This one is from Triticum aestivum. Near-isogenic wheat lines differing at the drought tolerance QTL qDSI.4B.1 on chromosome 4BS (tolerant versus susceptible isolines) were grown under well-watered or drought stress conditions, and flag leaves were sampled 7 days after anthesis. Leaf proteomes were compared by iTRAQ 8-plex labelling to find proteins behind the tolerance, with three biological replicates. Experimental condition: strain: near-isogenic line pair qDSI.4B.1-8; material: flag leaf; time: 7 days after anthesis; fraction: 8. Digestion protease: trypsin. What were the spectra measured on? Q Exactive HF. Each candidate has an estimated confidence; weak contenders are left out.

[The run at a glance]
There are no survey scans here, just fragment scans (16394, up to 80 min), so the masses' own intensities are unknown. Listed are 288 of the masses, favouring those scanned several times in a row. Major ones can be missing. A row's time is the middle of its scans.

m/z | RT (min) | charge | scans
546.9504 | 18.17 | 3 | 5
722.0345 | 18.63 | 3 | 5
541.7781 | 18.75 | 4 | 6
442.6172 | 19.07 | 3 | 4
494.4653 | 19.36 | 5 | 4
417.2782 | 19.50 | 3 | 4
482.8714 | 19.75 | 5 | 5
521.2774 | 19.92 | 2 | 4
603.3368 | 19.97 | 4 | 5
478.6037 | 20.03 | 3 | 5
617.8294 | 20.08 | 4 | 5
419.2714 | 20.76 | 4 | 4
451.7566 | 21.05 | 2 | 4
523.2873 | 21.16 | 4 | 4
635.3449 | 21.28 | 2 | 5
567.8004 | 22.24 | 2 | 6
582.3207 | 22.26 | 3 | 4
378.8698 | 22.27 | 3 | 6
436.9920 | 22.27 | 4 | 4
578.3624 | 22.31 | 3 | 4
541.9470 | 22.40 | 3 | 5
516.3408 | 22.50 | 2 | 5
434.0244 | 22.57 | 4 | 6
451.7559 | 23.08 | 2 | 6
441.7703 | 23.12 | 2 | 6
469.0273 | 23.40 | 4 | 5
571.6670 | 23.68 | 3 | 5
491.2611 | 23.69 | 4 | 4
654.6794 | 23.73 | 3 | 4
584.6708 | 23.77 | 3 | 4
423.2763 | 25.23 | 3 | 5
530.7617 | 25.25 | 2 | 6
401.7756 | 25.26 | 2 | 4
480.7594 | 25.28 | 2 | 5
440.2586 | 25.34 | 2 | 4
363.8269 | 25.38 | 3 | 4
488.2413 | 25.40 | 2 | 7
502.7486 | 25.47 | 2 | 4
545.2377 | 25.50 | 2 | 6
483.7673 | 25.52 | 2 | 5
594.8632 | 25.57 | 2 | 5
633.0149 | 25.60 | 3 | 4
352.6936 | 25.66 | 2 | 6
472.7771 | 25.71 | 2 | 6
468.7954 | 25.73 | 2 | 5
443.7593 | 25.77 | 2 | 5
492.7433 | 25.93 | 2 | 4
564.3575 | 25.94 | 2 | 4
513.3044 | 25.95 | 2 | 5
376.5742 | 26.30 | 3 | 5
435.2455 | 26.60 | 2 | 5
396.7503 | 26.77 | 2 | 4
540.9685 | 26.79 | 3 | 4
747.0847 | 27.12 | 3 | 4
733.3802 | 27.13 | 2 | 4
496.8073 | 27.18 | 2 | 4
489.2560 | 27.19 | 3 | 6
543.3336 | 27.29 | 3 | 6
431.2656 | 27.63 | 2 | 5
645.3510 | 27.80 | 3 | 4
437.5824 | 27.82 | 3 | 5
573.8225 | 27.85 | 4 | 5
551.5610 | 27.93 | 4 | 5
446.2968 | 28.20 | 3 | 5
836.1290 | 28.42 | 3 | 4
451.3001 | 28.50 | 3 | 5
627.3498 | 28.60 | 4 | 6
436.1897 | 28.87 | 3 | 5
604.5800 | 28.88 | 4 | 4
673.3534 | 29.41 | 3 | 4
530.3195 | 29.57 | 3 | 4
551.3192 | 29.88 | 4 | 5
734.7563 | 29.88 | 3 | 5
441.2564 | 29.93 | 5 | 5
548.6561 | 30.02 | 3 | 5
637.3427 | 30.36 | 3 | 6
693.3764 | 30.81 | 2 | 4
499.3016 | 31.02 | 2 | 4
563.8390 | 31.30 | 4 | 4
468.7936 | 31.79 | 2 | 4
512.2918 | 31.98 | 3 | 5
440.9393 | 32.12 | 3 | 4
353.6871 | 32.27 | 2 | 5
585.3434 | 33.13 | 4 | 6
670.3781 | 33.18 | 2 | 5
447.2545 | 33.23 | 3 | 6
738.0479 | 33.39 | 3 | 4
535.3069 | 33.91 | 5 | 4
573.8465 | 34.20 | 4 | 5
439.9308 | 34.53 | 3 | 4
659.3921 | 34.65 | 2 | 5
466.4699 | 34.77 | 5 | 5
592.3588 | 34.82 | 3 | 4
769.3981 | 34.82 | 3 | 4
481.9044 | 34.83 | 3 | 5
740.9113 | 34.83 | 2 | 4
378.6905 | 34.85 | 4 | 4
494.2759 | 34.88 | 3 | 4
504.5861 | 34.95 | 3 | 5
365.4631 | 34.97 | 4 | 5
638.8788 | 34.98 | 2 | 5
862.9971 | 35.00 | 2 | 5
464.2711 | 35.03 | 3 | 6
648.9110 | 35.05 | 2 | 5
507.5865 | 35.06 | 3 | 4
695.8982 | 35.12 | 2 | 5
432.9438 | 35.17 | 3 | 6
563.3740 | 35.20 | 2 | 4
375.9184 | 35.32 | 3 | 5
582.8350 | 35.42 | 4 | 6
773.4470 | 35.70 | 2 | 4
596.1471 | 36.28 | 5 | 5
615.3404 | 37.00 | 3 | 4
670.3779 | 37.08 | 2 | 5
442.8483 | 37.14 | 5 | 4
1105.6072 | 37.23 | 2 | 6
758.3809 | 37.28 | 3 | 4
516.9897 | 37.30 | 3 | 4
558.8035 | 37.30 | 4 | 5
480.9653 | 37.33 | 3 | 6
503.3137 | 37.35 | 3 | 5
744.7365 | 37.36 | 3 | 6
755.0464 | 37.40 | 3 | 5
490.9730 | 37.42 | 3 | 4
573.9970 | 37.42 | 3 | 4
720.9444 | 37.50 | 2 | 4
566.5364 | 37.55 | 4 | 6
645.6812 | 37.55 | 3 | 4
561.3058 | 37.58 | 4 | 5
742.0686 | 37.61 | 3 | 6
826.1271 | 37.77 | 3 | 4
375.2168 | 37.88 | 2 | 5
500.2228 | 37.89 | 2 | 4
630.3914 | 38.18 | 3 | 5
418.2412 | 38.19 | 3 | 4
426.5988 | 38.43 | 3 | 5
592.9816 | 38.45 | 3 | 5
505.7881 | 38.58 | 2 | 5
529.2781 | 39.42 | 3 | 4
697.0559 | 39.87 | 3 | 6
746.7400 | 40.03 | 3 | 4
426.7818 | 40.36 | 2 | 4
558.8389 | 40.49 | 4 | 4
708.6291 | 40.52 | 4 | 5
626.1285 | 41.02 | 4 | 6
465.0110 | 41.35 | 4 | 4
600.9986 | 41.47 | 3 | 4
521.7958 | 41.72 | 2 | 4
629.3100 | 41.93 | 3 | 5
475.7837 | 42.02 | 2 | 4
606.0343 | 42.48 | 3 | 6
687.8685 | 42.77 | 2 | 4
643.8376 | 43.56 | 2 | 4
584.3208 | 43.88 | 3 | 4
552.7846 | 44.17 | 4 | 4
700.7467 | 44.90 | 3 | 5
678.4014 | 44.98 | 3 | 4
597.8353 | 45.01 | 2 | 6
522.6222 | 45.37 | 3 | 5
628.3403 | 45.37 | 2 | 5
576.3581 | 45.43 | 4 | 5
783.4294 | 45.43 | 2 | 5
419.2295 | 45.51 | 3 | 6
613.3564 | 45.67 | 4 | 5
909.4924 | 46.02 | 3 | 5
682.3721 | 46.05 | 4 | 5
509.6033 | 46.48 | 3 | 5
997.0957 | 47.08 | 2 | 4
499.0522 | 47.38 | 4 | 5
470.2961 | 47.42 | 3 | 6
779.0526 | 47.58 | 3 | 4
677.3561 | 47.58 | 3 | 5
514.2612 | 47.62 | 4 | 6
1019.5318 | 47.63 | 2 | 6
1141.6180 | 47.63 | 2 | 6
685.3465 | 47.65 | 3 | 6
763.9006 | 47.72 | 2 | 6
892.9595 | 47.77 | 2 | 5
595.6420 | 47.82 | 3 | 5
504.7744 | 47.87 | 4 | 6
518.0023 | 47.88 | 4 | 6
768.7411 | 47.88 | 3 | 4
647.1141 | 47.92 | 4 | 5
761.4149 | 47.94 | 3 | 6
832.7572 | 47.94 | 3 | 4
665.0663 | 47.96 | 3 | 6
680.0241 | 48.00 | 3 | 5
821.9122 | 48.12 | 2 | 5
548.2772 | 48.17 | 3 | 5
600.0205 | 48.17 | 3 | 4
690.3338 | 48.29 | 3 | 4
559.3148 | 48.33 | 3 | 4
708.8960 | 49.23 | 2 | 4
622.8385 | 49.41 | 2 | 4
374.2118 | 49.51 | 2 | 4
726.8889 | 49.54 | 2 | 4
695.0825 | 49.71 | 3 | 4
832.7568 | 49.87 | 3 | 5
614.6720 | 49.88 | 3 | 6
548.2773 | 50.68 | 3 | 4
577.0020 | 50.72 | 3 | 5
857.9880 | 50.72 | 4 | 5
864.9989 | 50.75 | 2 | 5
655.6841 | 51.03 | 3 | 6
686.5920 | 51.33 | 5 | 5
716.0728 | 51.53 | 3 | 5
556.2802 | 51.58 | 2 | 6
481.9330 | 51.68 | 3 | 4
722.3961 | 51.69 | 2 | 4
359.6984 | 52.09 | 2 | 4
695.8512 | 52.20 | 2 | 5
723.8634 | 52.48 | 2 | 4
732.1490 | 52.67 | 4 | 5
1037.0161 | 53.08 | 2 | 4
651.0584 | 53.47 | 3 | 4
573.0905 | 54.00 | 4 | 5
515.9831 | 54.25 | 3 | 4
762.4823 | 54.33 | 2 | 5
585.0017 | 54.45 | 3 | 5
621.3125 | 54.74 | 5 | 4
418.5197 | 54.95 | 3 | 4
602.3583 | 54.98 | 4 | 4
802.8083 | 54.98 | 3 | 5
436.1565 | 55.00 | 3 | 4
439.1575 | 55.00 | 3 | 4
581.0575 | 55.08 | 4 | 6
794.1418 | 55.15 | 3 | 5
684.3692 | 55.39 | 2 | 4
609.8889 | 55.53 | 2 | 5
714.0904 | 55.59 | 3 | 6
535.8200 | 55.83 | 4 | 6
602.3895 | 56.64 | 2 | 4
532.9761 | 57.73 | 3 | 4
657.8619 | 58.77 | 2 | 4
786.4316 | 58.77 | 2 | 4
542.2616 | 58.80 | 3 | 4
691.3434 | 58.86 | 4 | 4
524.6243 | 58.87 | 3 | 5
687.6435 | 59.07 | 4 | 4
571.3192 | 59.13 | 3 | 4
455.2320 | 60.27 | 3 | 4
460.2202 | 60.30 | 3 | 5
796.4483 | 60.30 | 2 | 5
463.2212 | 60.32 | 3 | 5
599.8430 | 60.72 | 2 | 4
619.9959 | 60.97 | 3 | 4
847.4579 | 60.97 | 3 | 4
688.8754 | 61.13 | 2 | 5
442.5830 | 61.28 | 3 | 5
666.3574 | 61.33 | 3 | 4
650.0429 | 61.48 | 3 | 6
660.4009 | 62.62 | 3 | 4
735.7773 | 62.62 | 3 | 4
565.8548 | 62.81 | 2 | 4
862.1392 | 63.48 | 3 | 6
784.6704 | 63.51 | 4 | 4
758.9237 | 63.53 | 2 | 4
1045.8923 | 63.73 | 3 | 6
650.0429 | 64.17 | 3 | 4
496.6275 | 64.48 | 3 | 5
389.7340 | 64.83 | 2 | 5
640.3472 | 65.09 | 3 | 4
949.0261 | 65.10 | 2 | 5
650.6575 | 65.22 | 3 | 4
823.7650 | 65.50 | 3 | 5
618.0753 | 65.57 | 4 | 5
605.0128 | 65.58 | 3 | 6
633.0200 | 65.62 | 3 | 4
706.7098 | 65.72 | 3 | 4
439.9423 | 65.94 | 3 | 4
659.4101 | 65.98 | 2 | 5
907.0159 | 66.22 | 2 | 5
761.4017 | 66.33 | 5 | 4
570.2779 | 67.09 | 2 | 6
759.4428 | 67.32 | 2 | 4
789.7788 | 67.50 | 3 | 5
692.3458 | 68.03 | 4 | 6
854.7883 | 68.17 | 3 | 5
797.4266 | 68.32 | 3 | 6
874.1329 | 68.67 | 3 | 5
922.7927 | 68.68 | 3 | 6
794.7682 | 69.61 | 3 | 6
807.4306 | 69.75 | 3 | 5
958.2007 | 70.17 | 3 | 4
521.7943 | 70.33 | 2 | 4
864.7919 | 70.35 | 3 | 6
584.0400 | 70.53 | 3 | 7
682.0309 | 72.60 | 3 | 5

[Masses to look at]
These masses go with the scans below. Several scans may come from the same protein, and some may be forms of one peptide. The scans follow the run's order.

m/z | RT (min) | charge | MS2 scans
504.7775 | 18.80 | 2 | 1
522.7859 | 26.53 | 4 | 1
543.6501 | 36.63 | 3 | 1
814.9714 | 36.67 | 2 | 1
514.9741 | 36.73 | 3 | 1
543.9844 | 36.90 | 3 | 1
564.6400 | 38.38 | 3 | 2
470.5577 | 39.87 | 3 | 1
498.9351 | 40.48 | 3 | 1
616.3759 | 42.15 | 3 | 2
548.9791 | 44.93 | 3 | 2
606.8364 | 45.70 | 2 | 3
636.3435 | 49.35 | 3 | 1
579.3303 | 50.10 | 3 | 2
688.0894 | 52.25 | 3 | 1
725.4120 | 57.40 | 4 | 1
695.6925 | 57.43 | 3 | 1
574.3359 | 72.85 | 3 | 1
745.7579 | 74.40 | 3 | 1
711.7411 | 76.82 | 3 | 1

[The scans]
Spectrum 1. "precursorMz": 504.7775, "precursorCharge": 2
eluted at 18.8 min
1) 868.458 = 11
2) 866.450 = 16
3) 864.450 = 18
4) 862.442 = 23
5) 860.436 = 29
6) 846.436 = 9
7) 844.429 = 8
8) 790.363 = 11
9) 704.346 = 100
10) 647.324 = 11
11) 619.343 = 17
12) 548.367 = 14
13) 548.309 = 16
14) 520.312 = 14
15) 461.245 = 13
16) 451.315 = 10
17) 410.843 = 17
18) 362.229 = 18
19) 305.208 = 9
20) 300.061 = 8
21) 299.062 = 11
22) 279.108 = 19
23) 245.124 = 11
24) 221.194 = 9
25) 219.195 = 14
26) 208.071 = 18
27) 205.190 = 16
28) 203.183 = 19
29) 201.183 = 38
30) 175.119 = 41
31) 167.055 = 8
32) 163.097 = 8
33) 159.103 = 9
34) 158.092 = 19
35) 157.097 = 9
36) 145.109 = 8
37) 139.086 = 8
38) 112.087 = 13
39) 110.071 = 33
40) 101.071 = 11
Best match: none found

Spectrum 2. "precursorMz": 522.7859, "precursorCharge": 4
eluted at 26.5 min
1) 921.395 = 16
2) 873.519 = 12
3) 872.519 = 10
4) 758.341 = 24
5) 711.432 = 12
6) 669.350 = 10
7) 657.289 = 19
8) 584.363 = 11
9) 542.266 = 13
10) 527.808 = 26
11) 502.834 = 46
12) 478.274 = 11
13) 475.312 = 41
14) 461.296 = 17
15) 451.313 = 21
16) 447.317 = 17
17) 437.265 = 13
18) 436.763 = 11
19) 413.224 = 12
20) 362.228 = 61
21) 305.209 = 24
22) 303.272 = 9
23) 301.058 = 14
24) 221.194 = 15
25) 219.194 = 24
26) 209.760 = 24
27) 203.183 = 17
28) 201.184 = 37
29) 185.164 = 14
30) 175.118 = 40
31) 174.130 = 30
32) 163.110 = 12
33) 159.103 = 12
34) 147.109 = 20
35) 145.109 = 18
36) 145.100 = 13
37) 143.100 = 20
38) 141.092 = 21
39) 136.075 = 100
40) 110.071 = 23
Best match: (itraq8)-GIPK(itraq8)YYTDETHR
Chance of being right: 0.99
Other possibilities: nothing close
Peak annotations: y1 = 175.12, y3 = 413.22, y4 = 542.27, y5 = 657.29, y6 = 758.34, y7 = 921.40, b1 = 362.23, b2 = 475.31, b4 2+ = 502.83, b5 2+ = 584.36, a2 = 447.32, imm. H = 110.07, imm. Y = 136.08, cleaved tag = 305.21

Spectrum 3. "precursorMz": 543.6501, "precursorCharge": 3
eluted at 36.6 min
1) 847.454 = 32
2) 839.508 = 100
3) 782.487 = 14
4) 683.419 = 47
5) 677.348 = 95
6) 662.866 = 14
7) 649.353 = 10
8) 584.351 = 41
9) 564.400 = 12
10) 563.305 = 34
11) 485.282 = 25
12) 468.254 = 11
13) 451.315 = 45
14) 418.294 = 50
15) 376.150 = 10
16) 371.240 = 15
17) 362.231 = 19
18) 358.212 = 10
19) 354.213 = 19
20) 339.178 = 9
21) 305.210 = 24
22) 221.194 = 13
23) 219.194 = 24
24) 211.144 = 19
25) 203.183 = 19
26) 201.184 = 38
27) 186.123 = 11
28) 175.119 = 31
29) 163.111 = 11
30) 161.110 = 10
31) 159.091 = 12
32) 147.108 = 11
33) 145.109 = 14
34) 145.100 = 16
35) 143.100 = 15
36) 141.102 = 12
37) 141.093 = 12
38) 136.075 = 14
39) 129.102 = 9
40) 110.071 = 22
Best match: (itraq8)-GSNNIGVVVNPVR
Chance of being right: 0.99
Other possibilities: nothing close
Peak annotations: y1 = 175.12, y3 = 371.24, y3 2+ = 186.12, y4 = 485.28, y5 = 584.35, y6 = 683.42, y7 = 782.49, y8 = 839.51, b1 = 362.23, b3 = 563.31, b4 = 677.35, b6 = 847.45, y3-NH3 = 354.21, y4-NH3 = 468.25, a4 = 649.35, cleaved tag = 305.21

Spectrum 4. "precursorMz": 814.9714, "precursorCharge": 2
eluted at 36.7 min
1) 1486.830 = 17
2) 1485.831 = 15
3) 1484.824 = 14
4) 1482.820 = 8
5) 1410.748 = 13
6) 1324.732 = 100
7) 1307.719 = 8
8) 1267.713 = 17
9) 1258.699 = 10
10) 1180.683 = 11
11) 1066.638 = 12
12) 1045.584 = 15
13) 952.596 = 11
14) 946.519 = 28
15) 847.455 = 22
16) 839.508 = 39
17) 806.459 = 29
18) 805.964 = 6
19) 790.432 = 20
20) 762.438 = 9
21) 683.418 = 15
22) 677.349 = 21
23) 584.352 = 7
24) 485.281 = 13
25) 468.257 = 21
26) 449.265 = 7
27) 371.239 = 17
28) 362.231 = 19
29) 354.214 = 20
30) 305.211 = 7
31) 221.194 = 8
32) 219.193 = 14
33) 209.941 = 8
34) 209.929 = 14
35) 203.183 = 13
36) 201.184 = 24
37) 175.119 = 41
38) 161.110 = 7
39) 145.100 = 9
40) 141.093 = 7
Same neutral mass as scan 3, in a different charge state and at about the same time. Recurring here: scan 3's b4, b6, y1, y3, y4, y5, y6 and y8.
Best match: (itraq8)-GSNNIGVVVNPVR
Chance of being right: 0.99
Other possibilities: nothing close
Peak annotations: y1 = 175.12, y3 = 371.24, y4 = 485.28, y5 = 584.35, y6 = 683.42, y8 = 839.51, y9 = 952.60, y10 = 1066.64, y11 = 1180.68, y12 = 1267.71, b1 = 362.23, b2 = 449.27, b4 = 677.35, b5 = 790.43, b6 = 847.46, b7 = 946.52, b8 = 1045.58, b10 = 1258.70, y3-NH3 = 354.21, y4-NH3 = 468.26, a5 = 762.44, prec-H2O 2+ = 805.96, prec-NH3 2+ = 806.46, cleaved tag = 305.21

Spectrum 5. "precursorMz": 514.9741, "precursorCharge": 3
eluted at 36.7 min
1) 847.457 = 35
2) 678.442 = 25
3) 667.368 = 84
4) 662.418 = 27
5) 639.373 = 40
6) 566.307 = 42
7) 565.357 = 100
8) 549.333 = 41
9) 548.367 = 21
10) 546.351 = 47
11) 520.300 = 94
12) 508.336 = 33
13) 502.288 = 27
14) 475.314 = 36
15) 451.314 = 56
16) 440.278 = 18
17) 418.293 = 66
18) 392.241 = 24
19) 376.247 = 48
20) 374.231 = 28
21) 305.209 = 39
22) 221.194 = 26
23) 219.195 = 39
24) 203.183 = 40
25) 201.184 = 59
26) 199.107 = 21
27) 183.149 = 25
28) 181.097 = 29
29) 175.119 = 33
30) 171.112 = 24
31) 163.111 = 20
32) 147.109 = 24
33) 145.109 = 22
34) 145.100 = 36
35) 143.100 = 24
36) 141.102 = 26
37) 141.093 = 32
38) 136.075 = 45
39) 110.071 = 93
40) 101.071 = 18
Best match: (itraq8)-SQFPTLGGK(itraq8)
Chance of being right: 0.99
Other possibilities: nothing close
Peak annotations: y1 = 451.31, y2 = 508.34, y3 = 565.36, y4 = 678.44, b1 = 392.24, b2 = 520.30, b3 = 667.37, b2-H2O = 502.29, b5-H2O = 847.46, a3 = 639.37, imm. Q = 101.07, cleaved tag = 305.21

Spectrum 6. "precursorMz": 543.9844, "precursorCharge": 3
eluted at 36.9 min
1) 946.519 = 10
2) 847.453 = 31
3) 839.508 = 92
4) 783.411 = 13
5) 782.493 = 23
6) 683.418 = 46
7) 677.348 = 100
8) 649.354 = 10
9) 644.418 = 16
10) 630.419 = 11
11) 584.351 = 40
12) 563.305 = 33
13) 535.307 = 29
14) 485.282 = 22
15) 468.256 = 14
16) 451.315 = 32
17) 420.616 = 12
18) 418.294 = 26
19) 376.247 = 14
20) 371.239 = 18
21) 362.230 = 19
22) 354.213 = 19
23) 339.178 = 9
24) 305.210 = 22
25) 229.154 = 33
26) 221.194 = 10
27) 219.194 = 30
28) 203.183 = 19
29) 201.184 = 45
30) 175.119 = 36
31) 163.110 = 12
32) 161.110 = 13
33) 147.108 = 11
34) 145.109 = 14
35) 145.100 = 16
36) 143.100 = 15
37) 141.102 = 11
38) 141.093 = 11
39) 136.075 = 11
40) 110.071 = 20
Best match: (itraq8)-GSNNIGVVVNPVR via the M+1 peak
Chance of being right: 0.99
Other possibilities: nothing close
Peak annotations: y1 = 175.12, y3 = 371.24, y4 = 485.28, y5 = 584.35, y6 = 683.42, y7 = 782.49, y8 = 839.51, b1 = 362.23, b3 = 563.31, b4 = 677.35, b6 = 847.45, b7 = 946.52, y3-NH3 = 354.21, y4-NH3 = 468.26, a3 = 535.31, a4 = 649.35, cleaved tag = 305.21

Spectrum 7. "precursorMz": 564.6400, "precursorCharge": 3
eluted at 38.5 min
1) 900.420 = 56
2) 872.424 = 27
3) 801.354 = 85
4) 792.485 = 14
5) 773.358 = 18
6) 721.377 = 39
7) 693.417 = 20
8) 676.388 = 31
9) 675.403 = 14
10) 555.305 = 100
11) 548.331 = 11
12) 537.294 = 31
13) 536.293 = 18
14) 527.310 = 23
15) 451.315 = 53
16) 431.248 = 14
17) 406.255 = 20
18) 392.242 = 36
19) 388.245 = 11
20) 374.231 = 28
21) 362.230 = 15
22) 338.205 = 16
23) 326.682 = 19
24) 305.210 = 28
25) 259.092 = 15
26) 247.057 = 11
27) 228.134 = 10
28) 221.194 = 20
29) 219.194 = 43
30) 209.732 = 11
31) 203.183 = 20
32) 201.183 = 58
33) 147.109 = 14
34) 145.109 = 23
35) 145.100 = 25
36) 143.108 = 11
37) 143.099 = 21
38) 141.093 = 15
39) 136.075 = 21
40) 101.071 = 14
Best match: (itraq8)-SYPC(mmts)VVQNK(itraq8)
Chance of being right: 0.99
Other possibilities: nothing close
Peak annotations: y1 = 451.32, y3 = 693.42, y4 = 792.49, b1 = 392.24, b2 = 555.31, b4 = 801.35, b5 = 900.42, y2-NH3 = 548.33, y3-H2O = 675.40, y3-NH3 = 676.39, b2-H2O = 537.29, a2 = 527.31, a4 = 773.36, a5 = 872.42, VQ internal = 228.13, PC(mmts) internal = 247.06, imm. Q = 101.07, imm. Y = 136.08, cleaved tag = 305.21

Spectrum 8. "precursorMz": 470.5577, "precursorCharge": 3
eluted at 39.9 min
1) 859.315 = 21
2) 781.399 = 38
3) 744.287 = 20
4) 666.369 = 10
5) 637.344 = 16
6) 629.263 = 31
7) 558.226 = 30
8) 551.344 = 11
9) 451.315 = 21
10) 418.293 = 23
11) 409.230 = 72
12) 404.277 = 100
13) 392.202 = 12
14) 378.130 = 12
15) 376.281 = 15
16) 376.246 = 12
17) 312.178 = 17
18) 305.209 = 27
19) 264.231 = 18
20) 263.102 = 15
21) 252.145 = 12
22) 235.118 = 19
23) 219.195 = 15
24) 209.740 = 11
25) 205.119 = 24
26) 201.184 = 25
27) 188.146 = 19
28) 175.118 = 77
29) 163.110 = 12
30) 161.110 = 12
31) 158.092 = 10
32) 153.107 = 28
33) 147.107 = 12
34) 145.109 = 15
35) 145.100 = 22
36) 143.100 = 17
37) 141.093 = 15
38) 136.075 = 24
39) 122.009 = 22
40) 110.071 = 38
Best match: (itraq8)-VFDDAC(mmts)PHR
Chance of being right: 0.99
Other possibilities: nothing close
Peak annotations: y1 = 175.12, y2 = 312.18, y3 = 409.23, y3 2+ = 205.12, y4 = 558.23, y5 = 629.26, y6 = 744.29, y7 = 859.32, b1 = 404.28, b2 = 551.34, b3 = 666.37, b4 = 781.40, y1-NH3 = 158.09, y3-NH3 = 392.20, a1 = 376.28, PH internal = 235.12, FD internal = 263.10, FDD internal = 378.13, imm. H = 110.07, cleaved tag = 305.21

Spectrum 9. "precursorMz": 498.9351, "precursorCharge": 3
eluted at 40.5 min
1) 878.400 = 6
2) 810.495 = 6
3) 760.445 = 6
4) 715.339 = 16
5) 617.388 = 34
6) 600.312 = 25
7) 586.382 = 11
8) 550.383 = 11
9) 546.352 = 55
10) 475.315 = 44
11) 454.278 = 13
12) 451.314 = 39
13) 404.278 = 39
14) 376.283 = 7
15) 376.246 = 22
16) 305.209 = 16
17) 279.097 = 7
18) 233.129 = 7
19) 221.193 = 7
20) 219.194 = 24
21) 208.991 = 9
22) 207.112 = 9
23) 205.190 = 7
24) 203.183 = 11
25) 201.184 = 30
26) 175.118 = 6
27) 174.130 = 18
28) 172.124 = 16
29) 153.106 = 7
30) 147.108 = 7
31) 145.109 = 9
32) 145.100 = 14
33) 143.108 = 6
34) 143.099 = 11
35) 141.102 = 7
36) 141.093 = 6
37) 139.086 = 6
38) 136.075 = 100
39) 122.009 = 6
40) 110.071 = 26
Best match: (itraq8)-VAAAYDC(mmts)K(itraq8)
Chance of being right: 0.99
Other possibilities: nothing close
Peak annotations: y1 = 451.31, y2 = 600.31, y3 = 715.34, y4 = 878.40, b1 = 404.28, b2 = 475.32, b3 = 546.35, b4 = 617.39, a1 = 376.28, YD internal = 279.10, imm. Y = 136.08, cleaved tag = 305.21

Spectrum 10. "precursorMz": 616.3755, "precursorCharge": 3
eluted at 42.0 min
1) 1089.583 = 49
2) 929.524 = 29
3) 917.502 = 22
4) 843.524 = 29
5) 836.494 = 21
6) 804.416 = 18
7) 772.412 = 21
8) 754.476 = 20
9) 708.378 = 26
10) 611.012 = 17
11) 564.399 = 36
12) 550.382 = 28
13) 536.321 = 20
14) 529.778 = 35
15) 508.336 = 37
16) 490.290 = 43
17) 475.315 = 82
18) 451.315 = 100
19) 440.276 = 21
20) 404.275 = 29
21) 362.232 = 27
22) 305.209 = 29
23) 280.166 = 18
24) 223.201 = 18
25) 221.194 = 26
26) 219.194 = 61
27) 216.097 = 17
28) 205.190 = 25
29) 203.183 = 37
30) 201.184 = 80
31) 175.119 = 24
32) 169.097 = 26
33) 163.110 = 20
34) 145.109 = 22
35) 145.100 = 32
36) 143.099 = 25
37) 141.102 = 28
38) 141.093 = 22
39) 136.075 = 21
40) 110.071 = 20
Best match: (itraq8)-GIPLSAPAASQVK(itraq8)
Chance of being right: 0.90
Other possibilities: nothing close
Peak annotations: y1 = 451.32, y2 = 550.38, b1 = 362.23, b2 = 475.32, b6 = 843.52, b5-H2O = 754.48, cleaved tag = 305.21

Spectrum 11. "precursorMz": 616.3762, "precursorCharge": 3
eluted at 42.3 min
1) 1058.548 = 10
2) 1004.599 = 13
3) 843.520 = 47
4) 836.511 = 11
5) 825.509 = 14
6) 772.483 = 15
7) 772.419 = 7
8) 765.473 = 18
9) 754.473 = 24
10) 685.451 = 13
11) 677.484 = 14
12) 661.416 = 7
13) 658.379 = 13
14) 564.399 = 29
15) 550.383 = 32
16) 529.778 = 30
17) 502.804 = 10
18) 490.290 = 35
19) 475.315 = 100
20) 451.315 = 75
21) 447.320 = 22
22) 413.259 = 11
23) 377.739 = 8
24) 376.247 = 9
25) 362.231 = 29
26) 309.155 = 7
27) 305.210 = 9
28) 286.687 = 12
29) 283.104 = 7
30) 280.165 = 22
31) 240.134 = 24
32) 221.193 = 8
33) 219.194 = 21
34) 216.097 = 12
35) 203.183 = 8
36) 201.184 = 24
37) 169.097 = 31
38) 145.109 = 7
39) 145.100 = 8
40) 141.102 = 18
The same precursor as scan 10 and at about the same time. Recurring here: that scan's b1, b2, b6, y1 and y2.
Best match: (itraq8)-GIPLSAPAASQVK(itraq8)
Chance of being right: 0.99
Other possibilities: nothing close
Peak annotations: y1 = 451.32, y2 = 550.38, y4 = 765.47, y5 = 836.51, y7 = 1004.60, y7 2+ = 502.80, b1 = 362.23, b2 = 475.32, b4 = 685.45, b5 = 772.48, b6 = 843.52, y3-NH3 = 661.42, b5-H2O = 754.47, b6-H2O = 825.51, a2 = 447.32, AP-CO internal = 141.10, AP internal = 169.10, SQ internal = 216.10, APA internal = 240.13, cleaved tag = 305.21

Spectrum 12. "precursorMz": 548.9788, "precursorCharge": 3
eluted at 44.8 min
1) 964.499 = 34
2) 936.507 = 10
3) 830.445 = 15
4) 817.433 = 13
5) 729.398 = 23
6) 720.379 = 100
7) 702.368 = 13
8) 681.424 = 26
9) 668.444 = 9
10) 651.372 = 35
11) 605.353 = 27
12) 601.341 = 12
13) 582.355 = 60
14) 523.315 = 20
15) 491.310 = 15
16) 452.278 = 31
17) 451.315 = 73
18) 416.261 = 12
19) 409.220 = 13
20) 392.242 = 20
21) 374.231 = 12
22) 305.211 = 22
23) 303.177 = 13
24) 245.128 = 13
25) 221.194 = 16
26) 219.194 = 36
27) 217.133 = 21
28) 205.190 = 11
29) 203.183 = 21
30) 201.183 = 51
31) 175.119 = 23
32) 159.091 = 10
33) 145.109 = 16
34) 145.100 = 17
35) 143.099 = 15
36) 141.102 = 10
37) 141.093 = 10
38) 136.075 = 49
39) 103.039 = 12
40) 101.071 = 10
Best match: (itraq8)-SVNDPFVMK(itraq8)
Chance of being right: 0.99
Other possibilities: nothing close
Peak annotations: y1 = 451.32, y2 = 582.36, y3 = 681.42, b1 = 392.24, b2 = 491.31, b3 = 605.35, b4 = 720.38, b5 = 817.43, b6 = 964.50, b4-H2O = 702.37, a6 = 936.51, PF-CO internal = 217.13, PF internal = 245.13, cleaved tag = 305.21

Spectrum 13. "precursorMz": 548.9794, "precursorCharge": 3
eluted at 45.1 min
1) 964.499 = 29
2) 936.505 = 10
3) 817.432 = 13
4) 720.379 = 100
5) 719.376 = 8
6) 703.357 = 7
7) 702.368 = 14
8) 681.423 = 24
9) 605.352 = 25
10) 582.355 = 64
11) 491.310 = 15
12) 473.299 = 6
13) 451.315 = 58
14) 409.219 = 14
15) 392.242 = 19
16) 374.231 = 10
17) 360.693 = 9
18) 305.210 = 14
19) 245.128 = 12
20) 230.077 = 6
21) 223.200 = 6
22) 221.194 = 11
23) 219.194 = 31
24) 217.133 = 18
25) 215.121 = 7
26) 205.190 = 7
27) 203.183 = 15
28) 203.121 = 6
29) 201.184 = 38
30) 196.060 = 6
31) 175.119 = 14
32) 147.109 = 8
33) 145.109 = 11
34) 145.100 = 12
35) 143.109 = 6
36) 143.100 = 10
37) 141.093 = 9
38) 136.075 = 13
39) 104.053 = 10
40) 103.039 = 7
The same precursor as scan 12 and at about the same time. The peaks in common include scan 12's b2, b3, b4, b5, b6, y1, y2 and y3.
Best match: (itraq8)-SVNDPFVMK(itraq8)
Chance of being right: 0.99
Other possibilities: nothing close
Peak annotations: y1 = 451.32, y2 = 582.36, y3 = 681.42, b1 = 392.24, b2 = 491.31, b3 = 605.35, b4 = 720.38, b5 = 817.43, b6 = 964.50, b2-H2O = 473.30, b4-H2O = 702.37, b4-NH3 = 703.36, a6 = 936.51, PF-CO internal = 217.13, ND internal = 230.08, PF internal = 245.13, imm. M = 104.05, cleaved tag = 305.21

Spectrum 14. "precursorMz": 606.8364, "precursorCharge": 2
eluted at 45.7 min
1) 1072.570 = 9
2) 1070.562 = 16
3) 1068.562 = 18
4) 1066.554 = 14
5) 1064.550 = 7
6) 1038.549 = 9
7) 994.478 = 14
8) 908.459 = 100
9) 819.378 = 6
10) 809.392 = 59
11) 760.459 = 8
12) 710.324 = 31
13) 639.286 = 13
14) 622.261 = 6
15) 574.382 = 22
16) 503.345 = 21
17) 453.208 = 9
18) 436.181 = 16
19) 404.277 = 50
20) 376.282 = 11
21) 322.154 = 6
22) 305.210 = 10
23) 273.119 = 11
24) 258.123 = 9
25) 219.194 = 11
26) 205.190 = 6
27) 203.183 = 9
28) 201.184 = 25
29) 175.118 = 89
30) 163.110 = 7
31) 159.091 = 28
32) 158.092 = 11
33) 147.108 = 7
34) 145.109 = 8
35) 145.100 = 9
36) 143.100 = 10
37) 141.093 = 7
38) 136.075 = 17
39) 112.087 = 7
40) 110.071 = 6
Best match: (itraq8)-VVAWYDR
Chance of being right: 0.99
Other possibilities: nothing close
Peak annotations: y1 = 175.12, y3 = 453.21, y4 = 639.29, y5 = 710.32, y6 = 809.39, b1 = 404.28, b2 = 503.35, b3 = 574.38, b4 = 760.46, b6 = 1038.55, y1-NH3 = 158.09, y2-NH3 = 273.12, y3-NH3 = 436.18, y4-NH3 = 622.26, a1 = 376.28, AW internal = 258.12, imm. R-NH3 = 112.09, imm. Y = 136.08, imm. W = 159.09, cleaved tag = 305.21

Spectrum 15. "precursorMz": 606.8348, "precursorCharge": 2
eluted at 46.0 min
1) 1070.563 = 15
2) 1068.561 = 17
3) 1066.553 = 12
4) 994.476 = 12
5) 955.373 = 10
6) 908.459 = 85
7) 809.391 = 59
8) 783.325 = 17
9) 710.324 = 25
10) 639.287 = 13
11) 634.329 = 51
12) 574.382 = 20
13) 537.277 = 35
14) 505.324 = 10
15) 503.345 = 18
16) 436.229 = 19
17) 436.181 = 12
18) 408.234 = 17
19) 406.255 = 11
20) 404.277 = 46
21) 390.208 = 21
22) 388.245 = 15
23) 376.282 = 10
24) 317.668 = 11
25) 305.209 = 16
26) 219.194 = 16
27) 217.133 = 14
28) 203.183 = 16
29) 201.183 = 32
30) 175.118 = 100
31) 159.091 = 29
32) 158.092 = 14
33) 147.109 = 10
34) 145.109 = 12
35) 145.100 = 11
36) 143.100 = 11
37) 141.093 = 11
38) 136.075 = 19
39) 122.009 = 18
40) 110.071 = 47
The same precursor as scan 14 and at about the same time. Recurring here: that scan's b1, b2, b3, y1, y4, y5 and y6.
Best match: (itraq8)-VVAWYDR
Chance of being right: 0.98
Other possibilities: nothing close
Peak annotations: y1 = 175.12, y4 = 639.29, y5 = 710.32, y6 = 809.39, b1 = 404.28, b2 = 503.35, b3 = 574.38, y1-NH3 = 158.09, y3-NH3 = 436.18, a1 = 376.28, imm. Y = 136.08, imm. W = 159.09, cleaved tag = 305.21

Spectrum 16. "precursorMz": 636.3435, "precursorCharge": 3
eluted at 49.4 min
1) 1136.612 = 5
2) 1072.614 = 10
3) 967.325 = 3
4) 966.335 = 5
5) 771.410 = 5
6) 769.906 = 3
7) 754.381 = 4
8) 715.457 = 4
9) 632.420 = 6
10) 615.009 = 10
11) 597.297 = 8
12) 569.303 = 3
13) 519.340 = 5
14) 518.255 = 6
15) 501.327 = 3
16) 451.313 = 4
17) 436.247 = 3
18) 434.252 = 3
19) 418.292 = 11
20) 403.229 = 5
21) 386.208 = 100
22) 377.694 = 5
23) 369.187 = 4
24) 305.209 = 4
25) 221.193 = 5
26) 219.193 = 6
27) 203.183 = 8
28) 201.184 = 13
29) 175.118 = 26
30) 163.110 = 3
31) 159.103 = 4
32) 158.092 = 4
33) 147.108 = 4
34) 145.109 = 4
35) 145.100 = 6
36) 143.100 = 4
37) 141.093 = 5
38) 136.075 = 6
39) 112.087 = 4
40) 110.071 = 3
Best match: (itraq8)-LTIM(ox)IEDPRDVER
Chance of being right: 0.99
Other possibilities: nothing close
Peak annotations: y1 = 175.12, y3 = 403.23, y4 = 518.26, y6 = 771.41, y6 2+ = 386.21, b1 = 418.29, b2 = 519.34, b3 = 632.42, b7 = 1136.61, y1-NH3 = 158.09, y6-NH3 = 754.38, y6-NH3 2+ = 377.69, b2-H2O = 501.33, b7-CH4SO = 1072.61, prec-CH4SO 3+ = 615.01, DPR internal = 369.19, PRDVE internal = 597.30, imm. R-NH3 = 112.09, cleaved tag = 305.21

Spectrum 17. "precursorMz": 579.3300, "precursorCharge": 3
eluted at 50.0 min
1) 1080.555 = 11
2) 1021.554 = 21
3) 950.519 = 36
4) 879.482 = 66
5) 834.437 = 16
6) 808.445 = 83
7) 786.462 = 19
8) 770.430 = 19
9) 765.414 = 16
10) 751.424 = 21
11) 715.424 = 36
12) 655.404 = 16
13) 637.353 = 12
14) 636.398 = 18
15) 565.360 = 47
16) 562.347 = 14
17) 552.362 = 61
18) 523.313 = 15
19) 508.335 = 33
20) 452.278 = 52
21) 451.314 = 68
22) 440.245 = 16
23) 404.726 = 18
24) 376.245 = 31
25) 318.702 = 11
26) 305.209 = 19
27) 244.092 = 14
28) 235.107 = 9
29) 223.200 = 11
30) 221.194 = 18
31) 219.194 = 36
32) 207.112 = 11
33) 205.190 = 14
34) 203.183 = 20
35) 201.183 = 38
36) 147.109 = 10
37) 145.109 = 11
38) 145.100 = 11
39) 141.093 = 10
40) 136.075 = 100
Best match: (itraq8)-FLADGAAAYTK(itraq8)
Chance of being right: 0.99
Other possibilities: nothing close
Peak annotations: y1 = 451.31, y2 = 552.36, y3 = 715.42, y4 = 786.46, b1 = 452.28, b2 = 565.36, b3 = 636.40, b4 = 751.42, b5 = 808.45, b6 = 879.48, b7 = 950.52, b8 = 1021.55, AY-CO internal = 207.11, AY internal = 235.11, ADG internal = 244.09, imm. Y = 136.08, cleaved tag = 305.21

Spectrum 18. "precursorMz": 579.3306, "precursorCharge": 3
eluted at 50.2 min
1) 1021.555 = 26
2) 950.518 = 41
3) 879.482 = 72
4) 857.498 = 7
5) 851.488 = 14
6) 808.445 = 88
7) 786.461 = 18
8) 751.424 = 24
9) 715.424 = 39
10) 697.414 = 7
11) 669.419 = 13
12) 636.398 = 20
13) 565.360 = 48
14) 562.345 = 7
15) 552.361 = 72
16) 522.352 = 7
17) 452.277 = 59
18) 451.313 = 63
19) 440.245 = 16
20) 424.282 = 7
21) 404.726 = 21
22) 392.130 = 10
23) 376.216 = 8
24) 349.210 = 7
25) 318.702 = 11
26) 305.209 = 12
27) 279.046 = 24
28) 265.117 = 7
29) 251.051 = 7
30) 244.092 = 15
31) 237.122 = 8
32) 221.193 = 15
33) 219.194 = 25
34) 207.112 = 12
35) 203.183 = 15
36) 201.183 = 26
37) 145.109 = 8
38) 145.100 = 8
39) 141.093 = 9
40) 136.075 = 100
Same precursor as scan 17 and at about the same time. The peaks in common include scan 17's b5, b6, b7, b8, y1, y2, y3 and y4.
Best match: (itraq8)-FLADGAAAYTK(itraq8)
Chance of being right: 0.99
Other possibilities: nothing close
Peak annotations: y1 = 451.31, y2 = 552.36, y3 = 715.42, y4 = 786.46, y5 = 857.50, b1 = 452.28, b2 = 565.36, b3 = 636.40, b4 = 751.42, b5 = 808.45, b6 = 879.48, b7 = 950.52, b8 = 1021.56, y3-H2O = 697.41, y3-H2O 2+ = 349.21, a1 = 424.28, a6 = 851.49, YT-CO internal = 237.12, ADG internal = 244.09, YT internal = 265.12, imm. Y = 136.08, cleaved tag = 305.21

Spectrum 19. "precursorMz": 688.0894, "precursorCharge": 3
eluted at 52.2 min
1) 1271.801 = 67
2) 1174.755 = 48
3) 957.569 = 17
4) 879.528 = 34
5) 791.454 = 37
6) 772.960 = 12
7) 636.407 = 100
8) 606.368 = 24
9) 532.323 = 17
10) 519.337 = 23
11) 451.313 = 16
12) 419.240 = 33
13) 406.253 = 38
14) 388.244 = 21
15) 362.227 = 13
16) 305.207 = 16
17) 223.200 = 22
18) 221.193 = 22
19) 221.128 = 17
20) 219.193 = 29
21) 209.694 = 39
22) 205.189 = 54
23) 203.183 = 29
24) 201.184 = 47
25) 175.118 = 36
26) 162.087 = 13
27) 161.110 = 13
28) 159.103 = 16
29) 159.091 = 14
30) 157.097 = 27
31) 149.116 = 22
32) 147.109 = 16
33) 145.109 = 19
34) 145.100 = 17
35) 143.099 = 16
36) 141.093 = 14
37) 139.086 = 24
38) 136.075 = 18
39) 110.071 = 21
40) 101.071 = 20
Best match: (itraq8)-TISGQPPLK(itraq8)IPFR
Chance of being right: 0.99
Other possibilities: nothing close
Peak annotations: y1 = 175.12, y3 = 419.24, y4 = 532.32, y7 = 1174.76, y8 = 1271.80, y8 2+ = 636.41, b1 = 406.25, b2 = 519.34, b3 = 606.37, b5 = 791.45, imm. Q = 101.07

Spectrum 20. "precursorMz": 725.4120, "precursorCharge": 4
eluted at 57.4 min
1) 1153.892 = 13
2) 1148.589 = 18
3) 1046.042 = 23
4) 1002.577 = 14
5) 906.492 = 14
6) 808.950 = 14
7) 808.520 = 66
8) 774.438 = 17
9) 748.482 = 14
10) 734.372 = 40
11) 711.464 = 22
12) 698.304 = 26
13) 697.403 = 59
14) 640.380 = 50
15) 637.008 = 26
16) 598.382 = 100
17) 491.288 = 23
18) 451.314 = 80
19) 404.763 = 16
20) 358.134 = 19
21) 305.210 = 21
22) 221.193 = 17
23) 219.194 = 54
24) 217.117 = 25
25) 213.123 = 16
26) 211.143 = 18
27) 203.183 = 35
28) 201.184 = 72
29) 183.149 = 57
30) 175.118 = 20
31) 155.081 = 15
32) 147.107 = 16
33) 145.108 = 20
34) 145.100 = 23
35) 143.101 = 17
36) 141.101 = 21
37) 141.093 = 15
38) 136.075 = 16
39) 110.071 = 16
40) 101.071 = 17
Best match: (itraq8)-WQDIK(itraq8)NPGSVNQDPIFK(itraq8)
Chance of being right: 0.99
Other possibilities: nothing close
Peak annotations: y1 = 451.31, y2 = 598.38, y3 = 711.46, y4 = 808.52, y4 2+ = 404.76, b1 = 491.29, b3 = 734.37, b5 2+ = 640.38, b6 2+ = 697.40, b8 2+ = 774.44, b13 2+ = 1046.04, b9-H2O 2+ = 808.95, PG internal = 155.08, PI-CO internal = 183.15, PI internal = 211.14, NQD internal = 358.13, imm. Q = 101.07, cleaved tag = 305.21

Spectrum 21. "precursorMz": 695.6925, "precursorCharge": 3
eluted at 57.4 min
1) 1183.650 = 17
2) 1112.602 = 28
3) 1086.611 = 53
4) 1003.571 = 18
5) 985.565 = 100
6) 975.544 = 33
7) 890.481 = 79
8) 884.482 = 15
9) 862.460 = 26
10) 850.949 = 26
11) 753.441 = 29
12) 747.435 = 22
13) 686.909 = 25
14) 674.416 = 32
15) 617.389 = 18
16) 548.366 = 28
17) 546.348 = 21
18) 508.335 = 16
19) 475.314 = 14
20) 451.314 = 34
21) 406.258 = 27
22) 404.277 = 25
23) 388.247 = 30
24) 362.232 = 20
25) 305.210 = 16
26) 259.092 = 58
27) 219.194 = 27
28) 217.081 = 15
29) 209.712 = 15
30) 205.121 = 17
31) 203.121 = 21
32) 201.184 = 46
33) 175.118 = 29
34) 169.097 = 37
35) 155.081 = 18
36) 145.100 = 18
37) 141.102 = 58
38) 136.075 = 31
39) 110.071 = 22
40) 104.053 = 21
Best match: unknown

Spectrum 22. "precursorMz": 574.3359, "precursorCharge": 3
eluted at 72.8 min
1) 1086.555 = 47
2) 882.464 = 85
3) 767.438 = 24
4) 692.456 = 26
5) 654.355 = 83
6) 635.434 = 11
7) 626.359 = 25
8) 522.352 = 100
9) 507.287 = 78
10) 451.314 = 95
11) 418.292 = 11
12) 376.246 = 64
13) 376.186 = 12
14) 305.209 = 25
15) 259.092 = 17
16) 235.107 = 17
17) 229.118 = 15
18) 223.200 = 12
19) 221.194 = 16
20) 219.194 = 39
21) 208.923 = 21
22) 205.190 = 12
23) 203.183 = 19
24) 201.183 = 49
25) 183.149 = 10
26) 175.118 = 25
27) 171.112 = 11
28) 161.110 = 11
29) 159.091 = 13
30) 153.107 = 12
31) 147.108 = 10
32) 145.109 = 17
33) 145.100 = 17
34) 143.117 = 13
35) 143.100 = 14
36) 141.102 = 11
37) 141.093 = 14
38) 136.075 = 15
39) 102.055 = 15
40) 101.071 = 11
Best match: (itraq8)-AMFIDFGLAK(itraq8)
Chance of being right: 0.99
Other possibilities: nothing close
Peak annotations: y1 = 451.31, y2 = 522.35, y3 = 635.43, y4 = 692.46, b1 = 376.25, b2 = 507.29, b3 = 654.36, b4 = 767.44, b5 = 882.46, b7 = 1086.56, a3 = 626.36, GL-CO internal = 143.12, GL internal = 171.11, ID internal = 229.12, FID internal = 376.19, cleaved tag = 305.21

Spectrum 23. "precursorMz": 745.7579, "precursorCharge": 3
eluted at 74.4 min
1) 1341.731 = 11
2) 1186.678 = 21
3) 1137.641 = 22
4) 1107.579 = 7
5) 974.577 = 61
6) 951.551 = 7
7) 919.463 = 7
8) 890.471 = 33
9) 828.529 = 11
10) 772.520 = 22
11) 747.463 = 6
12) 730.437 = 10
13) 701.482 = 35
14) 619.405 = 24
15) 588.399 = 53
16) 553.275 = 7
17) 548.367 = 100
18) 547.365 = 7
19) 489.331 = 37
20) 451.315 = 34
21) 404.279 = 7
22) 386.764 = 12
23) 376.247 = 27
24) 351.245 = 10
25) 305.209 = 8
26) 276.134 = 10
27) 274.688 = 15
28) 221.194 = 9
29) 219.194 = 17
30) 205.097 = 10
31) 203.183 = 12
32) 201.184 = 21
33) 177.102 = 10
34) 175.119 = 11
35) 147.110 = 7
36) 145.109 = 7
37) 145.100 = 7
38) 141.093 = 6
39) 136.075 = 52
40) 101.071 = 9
Best match: (itraq8)-AIVLASDYFGFQAPK(itraq8)
Chance of being right: 0.99
Other possibilities: nothing close
Peak annotations: y1 = 451.32, y2 = 548.37, y2 2+ = 274.69, y3 = 619.41, y4 = 747.46, y6 = 951.55, b1 = 376.25, b2 = 489.33, b3 = 588.40, b4 = 701.48, b5 = 772.52, b7 = 974.58, b8 = 1137.64, b10 = 1341.73, y4-NH3 = 730.44, FG-CO internal = 177.10, FG internal = 205.10, FQ internal = 276.13, imm. Q = 101.07, imm. Y = 136.08, cleaved tag = 305.21

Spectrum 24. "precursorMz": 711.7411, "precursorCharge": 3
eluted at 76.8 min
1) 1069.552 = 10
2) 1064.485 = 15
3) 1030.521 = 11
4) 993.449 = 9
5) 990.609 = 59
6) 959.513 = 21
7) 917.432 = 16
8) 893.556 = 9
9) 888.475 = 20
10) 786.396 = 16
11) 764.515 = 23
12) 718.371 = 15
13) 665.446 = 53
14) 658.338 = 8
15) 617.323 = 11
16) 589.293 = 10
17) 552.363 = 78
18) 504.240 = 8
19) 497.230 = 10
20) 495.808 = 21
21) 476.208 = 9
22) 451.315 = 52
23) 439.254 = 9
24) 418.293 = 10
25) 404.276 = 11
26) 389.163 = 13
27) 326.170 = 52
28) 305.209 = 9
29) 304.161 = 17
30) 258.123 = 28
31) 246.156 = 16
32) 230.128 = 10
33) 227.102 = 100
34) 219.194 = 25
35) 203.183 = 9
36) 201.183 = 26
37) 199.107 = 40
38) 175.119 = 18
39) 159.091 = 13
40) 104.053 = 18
Best match: WAMLGVAGMLIPEVLTK(itraq8)
Chance of being right: 0.99
Other possibilities: nothing close
Peak annotations: y1 = 451.32, y2 = 552.36, y3 = 665.45, y4 = 764.52, y5 = 893.56, y6 = 990.61, y6 2+ = 495.81, b2 = 258.12, b3 = 389.16, b6 = 658.34, b8 = 786.40, b9 = 917.43, b10 = 1030.52, a2 = 230.13, PE-CO internal = 199.11, PE internal = 227.10, PEV internal = 326.17, IPEV internal = 439.25, imm. M = 104.05, imm. W = 159.09, cleaved tag = 305.21

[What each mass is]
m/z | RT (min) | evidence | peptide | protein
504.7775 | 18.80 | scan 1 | unknown | -
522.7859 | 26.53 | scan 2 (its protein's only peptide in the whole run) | (itraq8)-GIPK(itraq8)YYTDETHR | MT-CYB (rests on one peptide)
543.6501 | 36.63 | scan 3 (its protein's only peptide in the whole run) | (itraq8)-GSNNIGVVVNPVR | PsbP C-terminal domain-containing protein (A0A9R1EUD5) (rests on one peptide)
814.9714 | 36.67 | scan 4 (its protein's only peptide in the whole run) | (itraq8)-GSNNIGVVVNPVR | PsbP C-terminal domain-containing protein (A0A9R1EUD5) (rests on one peptide)
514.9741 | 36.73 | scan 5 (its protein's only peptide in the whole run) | (itraq8)-SQFPTLGGK(itraq8) | Hyaluronan/mRNA-binding protein domain-containing protein (A0A077S2Z7) (rests on one peptide)
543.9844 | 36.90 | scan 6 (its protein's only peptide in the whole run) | (itraq8)-GSNNIGVVVNPVR via the M+1 peak | PsbP C-terminal domain-containing protein (A0A9R1EUD5) (rests on one peptide)
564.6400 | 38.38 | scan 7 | (itraq8)-SYPC(mmts)VVQNK(itraq8) | Rieske domain-containing protein (A0A3B6SCB5)
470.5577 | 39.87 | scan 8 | (itraq8)-VFDDAC(mmts)PHR | Rieske domain-containing protein (A0A3B6SCB5)
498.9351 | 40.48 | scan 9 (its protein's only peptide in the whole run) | (itraq8)-VAAAYDC(mmts)K(itraq8) | ERBB-3 BINDING PROTEIN 1 (A0A3B5YZ06) (rests on one peptide)
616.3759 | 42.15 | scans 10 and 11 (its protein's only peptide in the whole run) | (itraq8)-GIPLSAPAASQVK(itraq8) | Uncharacterized protein (A0A077RSQ1) (rests on one peptide)
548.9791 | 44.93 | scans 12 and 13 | (itraq8)-SVNDPFVMK(itraq8) | Glutaredoxin-dependent peroxiredoxin (A0A9R1FJW6)
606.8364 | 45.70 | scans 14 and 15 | (itraq8)-VVAWYDR | Rieske domain-containing protein (A0A3B6SCB5)
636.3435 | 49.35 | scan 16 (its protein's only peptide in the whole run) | (itraq8)-LTIM(ox)IEDPRDVER | Protein CHLOROPLAST ENHANCING STRESS TOLERANCE, chloroplastic (A0A3B6EKZ4) (rests on one peptide)
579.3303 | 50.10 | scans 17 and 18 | (itraq8)-FLADGAAAYTK(itraq8) | Glutaredoxin-dependent peroxiredoxin (A0A9R1FJW6)
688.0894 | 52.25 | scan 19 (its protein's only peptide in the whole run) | (itraq8)-TISGQPPLK(itraq8)IPFR | Plastid lipid-associated protein/fibrillin conserved domain-containing protein (A0A9R1H4N3) (rests on one peptide)
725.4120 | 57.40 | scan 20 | (itraq8)-WQDIK(itraq8)NPGSVNQDPIFK(itraq8) | Chlorophyll a-b binding protein, chloroplastic (A0A9R1H6R2)
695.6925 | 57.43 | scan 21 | unknown | -
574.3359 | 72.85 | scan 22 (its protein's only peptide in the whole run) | (itraq8)-AMFIDFGLAK(itraq8) | glutamine--tRNA ligase (A0A9R1HEZ7) (rests on one peptide)
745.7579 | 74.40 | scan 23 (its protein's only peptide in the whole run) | (itraq8)-AIVLASDYFGFQAPK(itraq8) | Dienelactone hydrolase domain-containing protein (A0A3B5Y1C6) (rests on one peptide)
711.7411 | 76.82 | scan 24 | WAMLGVAGMLIPEVLTK(itraq8) | Chlorophyll a-b binding protein, chloroplastic (A0A9R1H6R2)

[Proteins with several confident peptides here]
- Scans 7, 8, 14 and 15: 3 peptides of Rieske domain-containing protein (LOC123159201, A0A3B6SCB5). These scans cover residues 104-110, 117-125 and 178-186 of its 522 residues.
- Scans 12, 13, 17 and 18: 2 peptides of Glutaredoxin-dependent peroxiredoxin (CFC21_041970, A0A9R1FJW6). These scans cover residues 78-86 and 100-110 of its 162 residues.
- Scans 20 and 24: 2 peptides of Chlorophyll a-b binding protein, chloroplastic (CFC21_066034, A0A9R1H6R2). These scans cover residues 94-110 and 150-166 of its 245 residues.